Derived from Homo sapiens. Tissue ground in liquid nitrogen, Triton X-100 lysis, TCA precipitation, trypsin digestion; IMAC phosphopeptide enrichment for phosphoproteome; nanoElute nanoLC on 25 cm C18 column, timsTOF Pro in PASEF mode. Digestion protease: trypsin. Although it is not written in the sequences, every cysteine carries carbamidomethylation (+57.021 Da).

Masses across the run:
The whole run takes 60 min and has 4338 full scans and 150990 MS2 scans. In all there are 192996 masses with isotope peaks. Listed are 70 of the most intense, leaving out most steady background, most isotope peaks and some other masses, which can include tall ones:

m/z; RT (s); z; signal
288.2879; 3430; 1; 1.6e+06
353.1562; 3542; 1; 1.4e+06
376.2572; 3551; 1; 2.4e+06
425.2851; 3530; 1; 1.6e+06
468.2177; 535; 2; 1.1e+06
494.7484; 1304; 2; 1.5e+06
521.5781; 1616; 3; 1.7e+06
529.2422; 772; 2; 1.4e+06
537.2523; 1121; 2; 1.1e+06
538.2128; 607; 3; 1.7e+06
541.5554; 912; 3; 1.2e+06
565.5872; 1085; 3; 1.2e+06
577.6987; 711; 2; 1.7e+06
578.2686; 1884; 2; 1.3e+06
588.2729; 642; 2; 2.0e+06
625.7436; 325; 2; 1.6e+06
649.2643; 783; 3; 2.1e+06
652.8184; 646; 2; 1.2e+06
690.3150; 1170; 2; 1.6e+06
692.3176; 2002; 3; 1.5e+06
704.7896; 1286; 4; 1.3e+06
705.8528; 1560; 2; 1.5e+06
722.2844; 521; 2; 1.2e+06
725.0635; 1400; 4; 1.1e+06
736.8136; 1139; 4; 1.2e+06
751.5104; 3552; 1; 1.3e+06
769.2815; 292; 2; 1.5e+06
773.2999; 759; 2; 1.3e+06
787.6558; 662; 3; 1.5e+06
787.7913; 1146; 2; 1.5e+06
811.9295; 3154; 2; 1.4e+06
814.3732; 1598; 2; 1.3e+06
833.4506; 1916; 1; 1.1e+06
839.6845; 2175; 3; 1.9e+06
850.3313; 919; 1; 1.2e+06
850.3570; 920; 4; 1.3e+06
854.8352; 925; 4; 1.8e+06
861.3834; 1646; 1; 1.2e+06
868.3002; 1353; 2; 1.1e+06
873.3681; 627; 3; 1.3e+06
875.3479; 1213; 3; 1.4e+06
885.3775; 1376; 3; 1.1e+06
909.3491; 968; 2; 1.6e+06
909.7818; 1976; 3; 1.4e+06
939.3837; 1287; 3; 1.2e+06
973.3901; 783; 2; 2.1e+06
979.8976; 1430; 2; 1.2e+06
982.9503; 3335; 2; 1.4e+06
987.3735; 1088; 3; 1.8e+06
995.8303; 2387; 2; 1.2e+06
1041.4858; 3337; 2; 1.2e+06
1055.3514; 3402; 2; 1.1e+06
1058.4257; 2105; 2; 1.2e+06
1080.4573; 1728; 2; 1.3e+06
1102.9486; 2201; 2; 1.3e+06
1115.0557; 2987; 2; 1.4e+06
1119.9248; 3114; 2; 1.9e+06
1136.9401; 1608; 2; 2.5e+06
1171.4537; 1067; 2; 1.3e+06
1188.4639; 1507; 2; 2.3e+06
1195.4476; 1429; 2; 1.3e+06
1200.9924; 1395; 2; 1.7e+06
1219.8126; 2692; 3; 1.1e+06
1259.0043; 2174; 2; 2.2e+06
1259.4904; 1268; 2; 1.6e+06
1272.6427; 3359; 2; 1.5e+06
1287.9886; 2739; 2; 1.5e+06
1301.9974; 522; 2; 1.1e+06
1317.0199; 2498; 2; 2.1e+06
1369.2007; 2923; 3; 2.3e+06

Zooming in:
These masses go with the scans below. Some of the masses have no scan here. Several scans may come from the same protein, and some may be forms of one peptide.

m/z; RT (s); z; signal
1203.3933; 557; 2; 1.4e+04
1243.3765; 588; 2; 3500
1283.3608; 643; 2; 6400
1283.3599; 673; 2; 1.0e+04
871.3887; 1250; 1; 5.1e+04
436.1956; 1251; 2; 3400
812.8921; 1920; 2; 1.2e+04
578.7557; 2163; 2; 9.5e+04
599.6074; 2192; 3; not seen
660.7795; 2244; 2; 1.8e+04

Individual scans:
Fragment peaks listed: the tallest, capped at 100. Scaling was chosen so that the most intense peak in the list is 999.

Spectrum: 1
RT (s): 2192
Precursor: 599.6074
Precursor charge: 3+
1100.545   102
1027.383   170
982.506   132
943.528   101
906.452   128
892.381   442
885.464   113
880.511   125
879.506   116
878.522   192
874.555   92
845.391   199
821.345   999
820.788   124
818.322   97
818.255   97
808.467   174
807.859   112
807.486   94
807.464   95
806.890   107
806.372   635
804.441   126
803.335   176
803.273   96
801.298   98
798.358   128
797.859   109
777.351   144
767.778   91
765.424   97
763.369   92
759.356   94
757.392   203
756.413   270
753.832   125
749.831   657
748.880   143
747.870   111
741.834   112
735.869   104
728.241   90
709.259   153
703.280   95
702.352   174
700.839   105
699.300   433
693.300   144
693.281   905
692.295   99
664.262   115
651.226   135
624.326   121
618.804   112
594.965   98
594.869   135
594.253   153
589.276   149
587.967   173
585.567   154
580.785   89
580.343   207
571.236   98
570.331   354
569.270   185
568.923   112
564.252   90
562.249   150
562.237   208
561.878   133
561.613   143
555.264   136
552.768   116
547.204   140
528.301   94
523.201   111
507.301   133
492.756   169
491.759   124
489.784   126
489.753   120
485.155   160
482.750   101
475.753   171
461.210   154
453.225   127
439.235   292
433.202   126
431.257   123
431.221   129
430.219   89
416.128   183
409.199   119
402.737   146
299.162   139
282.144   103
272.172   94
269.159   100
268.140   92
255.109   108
Sequence: GQLTKS[+79.9663]PLAQMEEER - 98%
Fragment matches: y3 = 433.202 | y4 = 562.249 | y5 = 693.281 | y6 = 821.345 | y7 = 892.381 | y11(2+) = 699.300 | y12(2+) = 749.831 | y13(2+) = 806.372 | b8(2+) = 453.225 | b10(2+) = 552.768 | y6-H2O = 803.335 | y12-H3PO4(2+) = 700.839 | y13-H3PO4(2+) = 757.392 | y13-NH3(2+) = 797.859 | b3-NH3 = 282.144 | b8-H3PO4 = 807.464 | b9-H3PO4 = 878.522 | y13-NH3(2+) iso1 = 798.358

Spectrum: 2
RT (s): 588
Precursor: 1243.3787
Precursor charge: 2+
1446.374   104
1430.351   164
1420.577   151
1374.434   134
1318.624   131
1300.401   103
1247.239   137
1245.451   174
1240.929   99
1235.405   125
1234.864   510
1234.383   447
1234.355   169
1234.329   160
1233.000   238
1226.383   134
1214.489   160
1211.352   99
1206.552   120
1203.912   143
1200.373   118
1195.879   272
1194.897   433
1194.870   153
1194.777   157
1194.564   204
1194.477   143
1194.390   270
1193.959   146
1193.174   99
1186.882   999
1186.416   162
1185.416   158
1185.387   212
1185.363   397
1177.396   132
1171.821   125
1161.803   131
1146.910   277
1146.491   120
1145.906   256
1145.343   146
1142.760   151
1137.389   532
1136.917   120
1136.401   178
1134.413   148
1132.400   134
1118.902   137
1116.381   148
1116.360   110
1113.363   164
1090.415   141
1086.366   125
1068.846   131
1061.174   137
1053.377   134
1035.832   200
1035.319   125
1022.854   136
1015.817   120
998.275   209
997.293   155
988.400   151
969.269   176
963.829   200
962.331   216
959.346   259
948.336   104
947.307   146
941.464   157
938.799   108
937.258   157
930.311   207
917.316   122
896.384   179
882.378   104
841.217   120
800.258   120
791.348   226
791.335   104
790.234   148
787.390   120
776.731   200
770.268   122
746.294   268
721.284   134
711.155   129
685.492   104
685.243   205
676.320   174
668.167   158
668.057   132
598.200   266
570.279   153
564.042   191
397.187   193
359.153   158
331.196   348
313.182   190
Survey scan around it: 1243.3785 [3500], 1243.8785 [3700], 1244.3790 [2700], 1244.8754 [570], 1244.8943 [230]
Sequence: ESEHDSDES[+79.9663]SDDDS[+79.9663]DSEEPSK - 45% or ESEHDSDESS[+79.9663]DDDS[+79.9663]DSEEPSK - 35%
The fragments leave the site open.
Fragment matches (top candidate): y3 = 331.196 | y6 = 676.320 | y7 = 791.348 | b5 = 598.200 | b6 = 685.243 | b7 = 800.258 | y3-H2O = 313.182 | y10-H3PO4 = 1090.415 | y19-H3PO4(2+) = 1086.366 | b11-H3PO4 = 1200.373 | precursor-H3PO4(2+) = 1194.390 | precursor-H2O(2+) = 1234.383 | precursor-NH3(2+) = 1234.864

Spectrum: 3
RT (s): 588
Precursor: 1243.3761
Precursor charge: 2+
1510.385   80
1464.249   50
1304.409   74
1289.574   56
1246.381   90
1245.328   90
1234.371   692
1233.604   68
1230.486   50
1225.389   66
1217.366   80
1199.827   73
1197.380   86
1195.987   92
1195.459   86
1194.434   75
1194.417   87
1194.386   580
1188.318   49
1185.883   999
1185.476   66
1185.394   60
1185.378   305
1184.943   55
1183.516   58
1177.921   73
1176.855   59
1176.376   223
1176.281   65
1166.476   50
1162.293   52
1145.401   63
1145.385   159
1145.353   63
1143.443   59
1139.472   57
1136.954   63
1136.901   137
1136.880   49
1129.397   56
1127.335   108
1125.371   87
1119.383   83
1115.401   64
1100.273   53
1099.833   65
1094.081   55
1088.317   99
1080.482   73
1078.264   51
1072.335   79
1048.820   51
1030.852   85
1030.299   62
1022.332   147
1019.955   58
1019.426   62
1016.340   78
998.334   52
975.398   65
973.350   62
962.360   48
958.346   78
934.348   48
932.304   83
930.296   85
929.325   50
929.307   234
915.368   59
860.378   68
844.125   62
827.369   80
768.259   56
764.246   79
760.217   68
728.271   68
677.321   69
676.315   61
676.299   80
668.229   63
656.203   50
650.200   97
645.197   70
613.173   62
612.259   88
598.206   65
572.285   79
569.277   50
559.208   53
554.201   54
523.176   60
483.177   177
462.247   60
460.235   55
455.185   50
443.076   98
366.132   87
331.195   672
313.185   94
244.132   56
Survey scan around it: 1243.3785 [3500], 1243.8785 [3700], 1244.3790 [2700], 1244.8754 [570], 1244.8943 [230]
Sequence: ESEHDSDESS[+79.9663]DDDS[+79.9663]DSEEPSK - 65% or ESEHDSDES[+79.9663]SDDDS[+79.9663]DSEEPSK - 10% or ESEHDSDESS[+79.9663]DDDSDS[+79.9663]EEPSK - 5%
The fragments leave the site open.
Fragment matches (top candidate): y3 = 331.195 | y4 = 460.235 | y6 = 676.315 | y8 = 958.346 | b4 = 483.177 | b5 = 598.206 | b8 = 929.307 | b9 = 1016.340 | b18(2+) = 1078.264 | y3-H2O = 313.185 | y8-H3PO4 = 860.378 | y9-H3PO4 = 975.398 | b9-H2O = 998.334 | b13-H2O = 1510.385 | a4 = 455.185 | precursor-H3PO4(2+) = 1194.386 | precursor-H2O(2+) = 1234.371

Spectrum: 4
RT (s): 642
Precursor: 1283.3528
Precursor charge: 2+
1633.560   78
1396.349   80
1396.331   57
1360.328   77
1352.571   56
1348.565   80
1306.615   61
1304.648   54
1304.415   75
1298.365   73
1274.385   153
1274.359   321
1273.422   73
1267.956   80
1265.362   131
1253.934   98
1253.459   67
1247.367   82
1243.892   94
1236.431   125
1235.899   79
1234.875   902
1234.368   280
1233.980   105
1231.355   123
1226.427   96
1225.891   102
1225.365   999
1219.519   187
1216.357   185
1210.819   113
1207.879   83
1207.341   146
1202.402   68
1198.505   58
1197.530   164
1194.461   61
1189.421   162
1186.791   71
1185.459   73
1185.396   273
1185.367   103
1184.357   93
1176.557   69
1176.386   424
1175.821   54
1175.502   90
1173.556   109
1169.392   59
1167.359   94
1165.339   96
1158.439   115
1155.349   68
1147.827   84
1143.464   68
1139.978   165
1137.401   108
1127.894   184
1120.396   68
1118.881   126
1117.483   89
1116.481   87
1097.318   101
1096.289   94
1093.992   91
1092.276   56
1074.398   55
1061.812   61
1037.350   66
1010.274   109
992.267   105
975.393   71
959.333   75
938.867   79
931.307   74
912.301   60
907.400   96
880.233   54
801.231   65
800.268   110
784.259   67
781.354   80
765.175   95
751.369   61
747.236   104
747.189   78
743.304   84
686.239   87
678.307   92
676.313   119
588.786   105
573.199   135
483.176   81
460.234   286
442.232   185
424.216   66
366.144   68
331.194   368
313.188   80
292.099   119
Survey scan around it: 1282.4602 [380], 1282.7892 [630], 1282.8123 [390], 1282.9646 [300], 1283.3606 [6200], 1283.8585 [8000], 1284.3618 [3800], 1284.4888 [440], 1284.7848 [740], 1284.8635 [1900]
Sequence: ESEHDSDES[+79.9663]S[+79.9663]DDDS[+79.9663]DSEEPSK - 25% or ESEHDS[+79.9663]DESS[+79.9663]DDDS[+79.9663]DSEEPSK - 20% or ESEHDS[+79.9663]DES[+79.9663]S[+79.9663]DDDSDSEEPSK - 10% or ESEHDS[+79.9663]DES[+79.9663]SDDDS[+79.9663]DSEEPSK - 5%
The fragments leave the site open.
Fragment matches (top candidate): y3 = 331.194 | y4 = 460.234 | y6 = 676.313 | b4 = 483.176 | b7 = 800.268 | b9 = 1096.289 | b12(2+) = 747.189 | y3-H2O = 313.188 | y4-H2O = 442.232 | y9-H3PO4 = 975.393 | y18-H3PO4(2+) = 1061.812 | b10-H3PO4 = 1165.339 | b11-H2O = 1360.328 | precursor-H3PO4(2+) = 1234.368 | precursor-H2O(2+) = 1274.359

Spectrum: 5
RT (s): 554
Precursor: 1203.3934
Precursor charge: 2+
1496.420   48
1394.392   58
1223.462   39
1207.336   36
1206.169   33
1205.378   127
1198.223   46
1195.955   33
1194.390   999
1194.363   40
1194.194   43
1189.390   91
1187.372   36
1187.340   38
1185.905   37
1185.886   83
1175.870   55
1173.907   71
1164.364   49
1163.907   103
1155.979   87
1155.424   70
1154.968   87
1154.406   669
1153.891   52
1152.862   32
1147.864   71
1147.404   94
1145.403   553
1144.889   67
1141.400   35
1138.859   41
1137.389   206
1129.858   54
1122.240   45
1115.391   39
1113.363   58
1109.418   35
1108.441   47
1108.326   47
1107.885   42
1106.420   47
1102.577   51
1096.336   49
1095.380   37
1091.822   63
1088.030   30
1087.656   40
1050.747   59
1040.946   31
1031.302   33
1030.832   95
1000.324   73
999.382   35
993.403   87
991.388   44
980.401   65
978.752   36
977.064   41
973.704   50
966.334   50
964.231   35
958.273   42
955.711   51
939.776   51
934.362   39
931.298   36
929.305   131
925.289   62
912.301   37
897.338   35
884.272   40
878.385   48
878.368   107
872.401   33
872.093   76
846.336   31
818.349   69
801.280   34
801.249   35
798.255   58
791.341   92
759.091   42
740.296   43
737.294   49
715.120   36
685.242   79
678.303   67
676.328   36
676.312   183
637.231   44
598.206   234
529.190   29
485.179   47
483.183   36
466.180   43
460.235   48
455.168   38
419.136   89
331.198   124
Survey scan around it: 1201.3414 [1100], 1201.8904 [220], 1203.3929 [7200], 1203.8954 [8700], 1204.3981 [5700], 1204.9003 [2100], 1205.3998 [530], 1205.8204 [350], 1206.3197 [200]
Sequence: ESEHDSDESS[+79.9663]DDDSDSEEPSK - 60% or ESEHDSDES[+79.9663]SDDDSDSEEPSK - 35%
The fragments leave the site open.
Fragment matches (top candidate): y3 = 331.198 | y4 = 460.235 | y6 = 676.312 | y7 = 791.341 | y8 = 878.368 | y9 = 993.403 | y10 = 1108.441 | y11 = 1223.462 | y18(2+) = 1030.832 | y19(2+) = 1095.380 | y20(2+) = 1138.859 | b4 = 483.183 | b5 = 598.206 | b6 = 685.242 | b8 = 929.305 | y20-H2O(2+) = 1129.858 | precursor-H3PO4(2+) = 1154.406 | precursor-H2O(2+) = 1194.390

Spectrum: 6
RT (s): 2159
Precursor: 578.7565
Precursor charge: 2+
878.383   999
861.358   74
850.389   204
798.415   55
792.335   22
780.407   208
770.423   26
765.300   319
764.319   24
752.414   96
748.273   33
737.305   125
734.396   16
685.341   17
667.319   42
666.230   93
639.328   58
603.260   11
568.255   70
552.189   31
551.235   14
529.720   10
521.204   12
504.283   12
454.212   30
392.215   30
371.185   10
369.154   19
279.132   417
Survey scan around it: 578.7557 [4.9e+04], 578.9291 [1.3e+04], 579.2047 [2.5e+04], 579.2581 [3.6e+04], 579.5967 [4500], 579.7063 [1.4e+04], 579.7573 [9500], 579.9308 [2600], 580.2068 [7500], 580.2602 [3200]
Sequence: NRNS[+79.9663]NVIPY - 99%
Fragment matches: y2 = 279.132 | y3 = 392.215 | b4 = 552.189 | b5 = 666.230 | b6 = 765.300 | b7 = 878.383 | b4-H3PO4 = 454.212 | b5-H3PO4 = 568.255 | b6-H3PO4 = 667.319 | b6-NH3 = 748.273 | b7-H3PO4 = 780.407 | b7-NH3 = 861.358 | a6 = 737.305 | a7 = 850.389

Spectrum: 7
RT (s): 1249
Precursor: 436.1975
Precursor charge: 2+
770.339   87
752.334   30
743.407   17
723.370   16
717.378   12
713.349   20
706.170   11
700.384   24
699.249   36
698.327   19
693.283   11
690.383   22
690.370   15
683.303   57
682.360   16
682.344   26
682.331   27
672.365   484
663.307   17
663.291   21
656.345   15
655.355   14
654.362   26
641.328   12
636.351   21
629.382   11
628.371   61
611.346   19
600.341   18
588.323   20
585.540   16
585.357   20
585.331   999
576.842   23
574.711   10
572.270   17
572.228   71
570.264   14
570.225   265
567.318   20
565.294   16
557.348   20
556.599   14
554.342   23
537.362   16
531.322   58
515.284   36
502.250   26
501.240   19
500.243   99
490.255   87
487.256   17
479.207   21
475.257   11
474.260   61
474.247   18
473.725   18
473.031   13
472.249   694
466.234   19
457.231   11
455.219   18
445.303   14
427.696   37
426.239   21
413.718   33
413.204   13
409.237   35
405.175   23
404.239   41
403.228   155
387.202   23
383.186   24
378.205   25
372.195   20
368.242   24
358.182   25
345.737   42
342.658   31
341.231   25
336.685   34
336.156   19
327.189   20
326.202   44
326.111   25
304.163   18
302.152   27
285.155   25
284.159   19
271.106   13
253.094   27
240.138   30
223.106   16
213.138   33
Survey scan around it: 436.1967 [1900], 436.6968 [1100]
Sequence: TSIS[+79.9663]VER - 99%
Fragment matches: y2 = 304.163 | y3 = 403.228 | y4 = 570.225 | y5 = 683.303 | y6 = 770.339 | y4-H3PO4 = 472.249 | y5-H3PO4 = 585.331 | y6-H3PO4 = 672.365 | y6-H2O = 752.334 | y6-H3PO4(2+) = 336.685 | b3-H2O = 284.159

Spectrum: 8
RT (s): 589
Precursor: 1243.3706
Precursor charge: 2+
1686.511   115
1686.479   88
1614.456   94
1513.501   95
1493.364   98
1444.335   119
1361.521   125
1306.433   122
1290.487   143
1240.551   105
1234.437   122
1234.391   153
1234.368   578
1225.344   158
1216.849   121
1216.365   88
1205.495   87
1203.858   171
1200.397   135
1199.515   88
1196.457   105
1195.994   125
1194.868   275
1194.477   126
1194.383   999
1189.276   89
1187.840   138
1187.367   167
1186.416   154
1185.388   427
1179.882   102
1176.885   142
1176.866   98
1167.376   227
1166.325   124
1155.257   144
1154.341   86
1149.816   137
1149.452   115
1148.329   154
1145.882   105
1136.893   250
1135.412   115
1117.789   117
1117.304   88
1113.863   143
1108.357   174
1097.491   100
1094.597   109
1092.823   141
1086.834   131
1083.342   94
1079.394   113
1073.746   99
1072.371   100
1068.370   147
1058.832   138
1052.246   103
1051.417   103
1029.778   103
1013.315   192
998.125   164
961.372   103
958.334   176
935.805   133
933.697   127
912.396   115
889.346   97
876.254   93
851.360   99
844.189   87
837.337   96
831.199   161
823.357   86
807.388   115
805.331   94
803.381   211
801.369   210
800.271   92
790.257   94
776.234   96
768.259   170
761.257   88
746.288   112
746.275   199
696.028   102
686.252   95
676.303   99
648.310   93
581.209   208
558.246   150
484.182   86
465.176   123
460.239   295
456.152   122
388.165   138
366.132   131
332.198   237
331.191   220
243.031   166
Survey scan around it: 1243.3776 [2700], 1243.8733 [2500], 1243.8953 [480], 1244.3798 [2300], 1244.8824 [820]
Sequence: ESEHDSDESS[+79.9663]DDDS[+79.9663]DSEEPSK - 40% or ESEHDSDES[+79.9663]SDDDS[+79.9663]DSEEPSK - 30%
The fragments leave the site open.
Fragment matches (top candidate): y3 = 331.191 | y4 = 460.239 | y6 = 676.303 | y8 = 958.334 | y14 = 1686.479 | b7 = 800.271 | b4-H2O = 465.176 | b11-H3PO4 = 1200.397 | b19-H2O(2+) = 1117.789 | precursor-H3PO4(2+) = 1194.383 | precursor-H2O(2+) = 1234.368

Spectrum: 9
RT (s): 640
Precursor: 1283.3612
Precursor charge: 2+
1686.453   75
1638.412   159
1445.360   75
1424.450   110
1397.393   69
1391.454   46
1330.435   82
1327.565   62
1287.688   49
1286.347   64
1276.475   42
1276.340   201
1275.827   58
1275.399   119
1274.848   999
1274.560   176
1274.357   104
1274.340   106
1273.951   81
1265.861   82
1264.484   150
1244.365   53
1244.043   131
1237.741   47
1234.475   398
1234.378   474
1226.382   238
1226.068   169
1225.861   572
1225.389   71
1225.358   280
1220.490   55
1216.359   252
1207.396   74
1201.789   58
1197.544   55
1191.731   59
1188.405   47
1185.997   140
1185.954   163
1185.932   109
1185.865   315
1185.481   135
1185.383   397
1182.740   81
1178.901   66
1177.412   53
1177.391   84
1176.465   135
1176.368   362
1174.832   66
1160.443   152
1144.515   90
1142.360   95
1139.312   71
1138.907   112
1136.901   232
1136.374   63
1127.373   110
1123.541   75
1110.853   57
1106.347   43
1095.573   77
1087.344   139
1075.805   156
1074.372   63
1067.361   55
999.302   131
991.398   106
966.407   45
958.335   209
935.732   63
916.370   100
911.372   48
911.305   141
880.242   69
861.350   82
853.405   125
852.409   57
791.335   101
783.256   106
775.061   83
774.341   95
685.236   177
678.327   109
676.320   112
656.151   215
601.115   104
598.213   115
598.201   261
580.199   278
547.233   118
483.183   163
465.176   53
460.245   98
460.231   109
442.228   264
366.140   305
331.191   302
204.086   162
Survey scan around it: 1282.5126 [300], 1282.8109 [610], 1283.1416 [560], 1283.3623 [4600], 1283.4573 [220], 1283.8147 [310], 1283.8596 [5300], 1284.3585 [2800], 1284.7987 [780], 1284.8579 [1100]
Sequence: ESEHDS[+79.9663]DES[+79.9663]SDDDS[+79.9663]DSEEPSK - 30% or ESEHDS[+79.9663]DESS[+79.9663]DDDS[+79.9663]DSEEPSK - 30% or ESEHDSDES[+79.9663]S[+79.9663]DDDS[+79.9663]DSEEPSK - 20%
The fragments leave the site open.
Fragment matches (top candidate): y4 = 460.245 | y6 = 676.320 | y7 = 791.335 | y8 = 958.335 | y10 = 1188.405 | b4 = 483.183 | b5 = 598.213 | b7 = 880.242 | y4-H2O = 442.228 | b4-H2O = 465.176 | b5-H2O = 580.199 | b8-H3PO4 = 911.305 | precursor-H3PO4(2+) = 1234.378 | precursor-H2O(2+) = 1274.357 | precursor-NH3(2+) = 1274.848

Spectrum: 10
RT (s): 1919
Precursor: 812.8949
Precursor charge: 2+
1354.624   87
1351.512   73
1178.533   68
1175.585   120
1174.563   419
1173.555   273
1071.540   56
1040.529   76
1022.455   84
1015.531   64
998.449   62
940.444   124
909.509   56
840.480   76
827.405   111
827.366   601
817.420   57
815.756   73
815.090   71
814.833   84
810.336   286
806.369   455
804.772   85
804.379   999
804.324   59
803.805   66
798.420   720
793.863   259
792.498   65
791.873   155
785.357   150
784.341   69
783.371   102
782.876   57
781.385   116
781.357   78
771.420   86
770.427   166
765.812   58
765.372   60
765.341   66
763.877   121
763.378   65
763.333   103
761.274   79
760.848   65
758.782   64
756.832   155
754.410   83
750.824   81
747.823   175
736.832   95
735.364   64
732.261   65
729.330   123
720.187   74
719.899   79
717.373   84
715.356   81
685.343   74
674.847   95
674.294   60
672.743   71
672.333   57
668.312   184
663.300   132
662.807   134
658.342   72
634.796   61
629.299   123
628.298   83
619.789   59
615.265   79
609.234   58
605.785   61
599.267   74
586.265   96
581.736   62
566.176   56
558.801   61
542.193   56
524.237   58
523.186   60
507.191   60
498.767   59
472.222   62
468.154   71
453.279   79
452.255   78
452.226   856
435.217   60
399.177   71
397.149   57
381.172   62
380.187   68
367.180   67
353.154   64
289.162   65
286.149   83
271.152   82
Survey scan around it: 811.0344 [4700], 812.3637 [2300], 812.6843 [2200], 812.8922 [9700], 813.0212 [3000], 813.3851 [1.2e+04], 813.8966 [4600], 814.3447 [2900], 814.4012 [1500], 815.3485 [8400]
Sequence: NRNSNVIPYDYNR - 99%
Fragment matches: y2 = 289.162 | y3 = 452.226 | y6 = 827.366 | y7 = 940.444 | y11 = 1354.624 | b2 = 271.152 | b4 = 472.222 | b5 = 586.265 | b6 = 685.343 | b7 = 798.420 | b10 = 1173.555 | y6-NH3 = 810.336 | b3-H2O = 367.180 | b6-NH3 = 668.312 | b7-NH3 = 781.385 | b9-H2O = 1040.529 | a7 = 770.427 | precursor-NH3(2+) = 804.379

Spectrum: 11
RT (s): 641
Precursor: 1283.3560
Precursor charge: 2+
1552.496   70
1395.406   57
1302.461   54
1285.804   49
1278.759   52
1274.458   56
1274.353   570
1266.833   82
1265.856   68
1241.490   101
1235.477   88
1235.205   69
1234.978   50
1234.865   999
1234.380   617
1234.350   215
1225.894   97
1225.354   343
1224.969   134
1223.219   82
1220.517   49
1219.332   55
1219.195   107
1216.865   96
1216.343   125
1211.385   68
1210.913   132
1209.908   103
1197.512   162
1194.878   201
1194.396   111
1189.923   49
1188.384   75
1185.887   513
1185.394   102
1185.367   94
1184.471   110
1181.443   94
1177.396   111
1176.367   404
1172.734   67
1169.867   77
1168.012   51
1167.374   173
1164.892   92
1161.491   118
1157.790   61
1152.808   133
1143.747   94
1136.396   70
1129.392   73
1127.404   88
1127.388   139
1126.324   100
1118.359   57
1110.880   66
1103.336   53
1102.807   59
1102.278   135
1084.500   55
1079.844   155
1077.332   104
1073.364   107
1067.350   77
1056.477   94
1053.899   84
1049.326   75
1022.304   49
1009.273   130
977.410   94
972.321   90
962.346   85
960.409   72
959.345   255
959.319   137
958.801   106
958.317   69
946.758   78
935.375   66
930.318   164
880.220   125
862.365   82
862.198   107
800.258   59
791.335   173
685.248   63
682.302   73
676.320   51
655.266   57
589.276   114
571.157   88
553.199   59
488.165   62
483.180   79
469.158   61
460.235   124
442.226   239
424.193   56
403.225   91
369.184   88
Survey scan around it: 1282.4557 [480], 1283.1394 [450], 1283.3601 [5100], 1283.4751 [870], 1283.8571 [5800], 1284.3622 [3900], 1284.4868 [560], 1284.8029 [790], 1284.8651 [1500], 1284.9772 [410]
Sequence: ESEHDS[+79.9663]DESS[+79.9663]DDDS[+79.9663]DSEEPSK - 45% or ESEHDS[+79.9663]DES[+79.9663]SDDDS[+79.9663]DSEEPSK - 30% or ESEHDSDES[+79.9663]S[+79.9663]DDDS[+79.9663]DSEEPSK - 5%
The fragments leave the site open.
Fragment matches (top candidate): y4 = 460.235 | y5 = 589.276 | y6 = 676.320 | y7 = 791.335 | y8 = 958.317 | y9 = 1073.364 | y10 = 1188.384 | b4 = 483.180 | b7 = 880.220 | b8 = 1009.273 | y4-H2O = 442.226 | y18-NH3(2+) = 1102.278 | y19-H3PO4(2+) = 1126.324 | y20-H3PO4(2+) = 1169.867 | b12-H3PO4 = 1395.406 | b19-H2O(2+) = 1157.790 | precursor-H3PO4(2+) = 1234.380 | precursor-H2O(2+) = 1274.353

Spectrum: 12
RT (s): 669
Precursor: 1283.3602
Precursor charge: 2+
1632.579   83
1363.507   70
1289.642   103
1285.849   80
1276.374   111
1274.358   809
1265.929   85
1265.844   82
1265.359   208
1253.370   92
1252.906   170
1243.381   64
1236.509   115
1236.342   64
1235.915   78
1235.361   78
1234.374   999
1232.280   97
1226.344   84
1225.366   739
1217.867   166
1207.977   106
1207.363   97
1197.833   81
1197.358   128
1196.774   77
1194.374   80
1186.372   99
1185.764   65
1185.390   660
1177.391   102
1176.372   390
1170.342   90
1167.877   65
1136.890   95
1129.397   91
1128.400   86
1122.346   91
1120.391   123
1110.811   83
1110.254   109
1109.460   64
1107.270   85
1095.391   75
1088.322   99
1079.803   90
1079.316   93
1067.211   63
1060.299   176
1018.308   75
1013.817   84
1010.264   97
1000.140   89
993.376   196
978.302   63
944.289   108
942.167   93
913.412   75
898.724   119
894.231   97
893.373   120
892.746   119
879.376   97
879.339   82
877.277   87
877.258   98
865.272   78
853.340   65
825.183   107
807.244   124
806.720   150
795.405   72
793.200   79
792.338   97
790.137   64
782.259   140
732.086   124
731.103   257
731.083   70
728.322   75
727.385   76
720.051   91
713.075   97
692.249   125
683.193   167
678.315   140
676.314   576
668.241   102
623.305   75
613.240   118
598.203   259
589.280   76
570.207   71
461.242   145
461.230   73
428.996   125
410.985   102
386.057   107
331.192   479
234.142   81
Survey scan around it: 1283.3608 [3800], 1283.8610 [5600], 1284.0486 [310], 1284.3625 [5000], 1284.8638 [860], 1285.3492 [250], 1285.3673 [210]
Sequence: ESEHDS[+79.9663]DES[+79.9663]S[+79.9663]DDDSDSEEPSK - 60%
Fragment matches: y2 = 234.142 | y3 = 331.192 | y5 = 589.280 | y6 = 676.314 | y9 = 993.376 | y18(2+) = 1110.811 | b5 = 598.203 | y15-NH3(2+) = 892.746 | b7-H3PO4 = 782.259 | a5 = 570.207 | precursor-H3PO4(2+) = 1234.374 | precursor-H2O(2+) = 1274.358

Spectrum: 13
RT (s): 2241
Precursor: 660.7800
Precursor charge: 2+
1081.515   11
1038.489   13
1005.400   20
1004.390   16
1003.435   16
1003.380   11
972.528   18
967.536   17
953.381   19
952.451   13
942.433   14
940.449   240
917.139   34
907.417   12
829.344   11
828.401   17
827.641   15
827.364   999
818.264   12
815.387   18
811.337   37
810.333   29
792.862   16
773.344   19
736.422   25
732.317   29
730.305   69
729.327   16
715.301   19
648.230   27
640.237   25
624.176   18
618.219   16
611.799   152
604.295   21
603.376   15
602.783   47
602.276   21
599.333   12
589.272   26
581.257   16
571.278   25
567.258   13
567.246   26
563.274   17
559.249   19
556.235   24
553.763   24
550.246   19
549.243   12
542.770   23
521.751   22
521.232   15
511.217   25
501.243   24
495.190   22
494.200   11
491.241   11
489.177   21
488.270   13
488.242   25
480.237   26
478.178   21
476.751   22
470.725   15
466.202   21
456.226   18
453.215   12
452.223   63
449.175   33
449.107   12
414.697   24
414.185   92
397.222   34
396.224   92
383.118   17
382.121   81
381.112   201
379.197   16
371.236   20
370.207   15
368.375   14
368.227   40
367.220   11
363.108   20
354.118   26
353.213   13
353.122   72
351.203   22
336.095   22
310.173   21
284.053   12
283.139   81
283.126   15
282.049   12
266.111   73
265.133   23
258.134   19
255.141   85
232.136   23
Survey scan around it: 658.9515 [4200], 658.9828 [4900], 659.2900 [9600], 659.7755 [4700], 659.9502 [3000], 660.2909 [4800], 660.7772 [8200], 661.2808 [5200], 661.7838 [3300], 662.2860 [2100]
Relative to scan 10, the neutral mass is about 304.23 Da lighter. Shared peaks include scan 10's y3, y6 and y7. Shifted by that mass: that scan's b6 to 381.112 (b3 here), b7 to 494.200 (b4 here).
Sequence: S[+79.9663]NVIPYDYNR - 99%
Fragment matches: y3 = 452.223 | y4 = 567.258 | y5 = 730.305 | y6 = 827.364 | y6(2+) = 414.185 | y7 = 940.449 | y7(2+) = 470.725 | b2 = 282.049 | b3 = 381.112 | b4 = 494.200 | y4-H2O = 549.243 | y6-NH3 = 810.333 | b3-H3PO4 = 283.139 | b3-H2O = 363.108 | b4-H3PO4 = 396.224 | a3 = 353.122 | a4 = 466.202 | precursor-H3PO4(2+) = 611.799

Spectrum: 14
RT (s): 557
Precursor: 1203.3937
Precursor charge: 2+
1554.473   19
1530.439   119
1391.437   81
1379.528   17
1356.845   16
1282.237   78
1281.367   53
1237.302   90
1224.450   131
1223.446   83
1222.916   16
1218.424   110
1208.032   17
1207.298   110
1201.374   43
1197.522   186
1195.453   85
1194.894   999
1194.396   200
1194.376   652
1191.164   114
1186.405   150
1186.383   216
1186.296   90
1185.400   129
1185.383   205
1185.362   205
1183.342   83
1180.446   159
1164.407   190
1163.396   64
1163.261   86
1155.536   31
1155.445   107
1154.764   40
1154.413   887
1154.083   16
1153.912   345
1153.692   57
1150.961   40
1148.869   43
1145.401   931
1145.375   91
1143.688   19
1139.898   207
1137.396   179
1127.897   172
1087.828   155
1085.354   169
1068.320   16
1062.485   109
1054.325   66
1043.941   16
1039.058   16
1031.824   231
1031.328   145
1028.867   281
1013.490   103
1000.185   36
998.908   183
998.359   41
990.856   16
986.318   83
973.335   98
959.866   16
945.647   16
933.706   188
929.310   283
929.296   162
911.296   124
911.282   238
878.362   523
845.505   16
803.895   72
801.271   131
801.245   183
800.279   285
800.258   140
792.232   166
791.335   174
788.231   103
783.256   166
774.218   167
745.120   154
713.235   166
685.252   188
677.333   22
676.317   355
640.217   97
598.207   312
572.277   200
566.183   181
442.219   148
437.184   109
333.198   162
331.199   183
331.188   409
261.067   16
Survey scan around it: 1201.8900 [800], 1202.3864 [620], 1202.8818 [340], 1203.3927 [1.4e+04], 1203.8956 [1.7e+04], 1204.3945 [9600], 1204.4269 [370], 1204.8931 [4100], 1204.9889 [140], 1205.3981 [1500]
Sequence: ESEHDSDESS[+79.9663]DDDSDSEEPSK - 60% or ESEHDSDES[+79.9663]SDDDSDSEEPSK - 25%
The fragments leave the site open.
Fragment matches (top candidate): y3 = 331.199 | y6 = 676.317 | y7 = 791.335 | y8 = 878.362 | y11 = 1223.446 | b5 = 598.207 | b6 = 685.252 | b7 = 800.279 | b8 = 929.310 | b10 = 1183.342 | y13-H3PO4 = 1379.528 | b8-H2O = 911.296 | b10-H3PO4 = 1085.354 | precursor-H3PO4(2+) = 1154.413 | precursor-H2O(2+) = 1194.396 | precursor-NH3(2+) = 1194.894

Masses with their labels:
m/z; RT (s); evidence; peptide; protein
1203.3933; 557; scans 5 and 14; ESEHDSDESS[+79.9663]DDDSDSEEPSK (site uncertain); PTPRC
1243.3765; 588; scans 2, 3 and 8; ESEHDSDESS[+79.9663]DDDS[+79.9663]DSEEPSK (site uncertain); PTPRC
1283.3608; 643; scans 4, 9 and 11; ESEHDS[+79.9663]DESS[+79.9663]DDDS[+79.9663]DSEEPSK (site uncertain); PTPRC
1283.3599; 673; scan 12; ESEHDS[+79.9663]DES[+79.9663]S[+79.9663]DDDSDSEEPSK (uncertain); PTPRC, if the peptide is right
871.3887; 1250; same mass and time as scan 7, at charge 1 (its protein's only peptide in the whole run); TSIS[+79.9663]VER; BDKRB2 (rests on one peptide)
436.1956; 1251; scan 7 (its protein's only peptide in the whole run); TSIS[+79.9663]VER; BDKRB2 (rests on one peptide)
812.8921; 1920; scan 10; NRNSNVIPYDYNR; PTPRC
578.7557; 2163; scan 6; NRNS[+79.9663]NVIPY; PTPRC
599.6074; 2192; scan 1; GQLTKS[+79.9663]PLAQMEEER; SEPTIN7
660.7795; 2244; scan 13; S[+79.9663]NVIPYDYNR; PTPRC

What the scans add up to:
- Scans 3, 5, 6, 10, 11, 13 and 14: 4 peptides of Receptor-type tyrosine-protein phosphatase C (PTPRC, P08575). These scans cover residues 972-984 and 996-1016 of its 1306 residues. Scans 2, 4, 8, 9 and 12 may belong here too.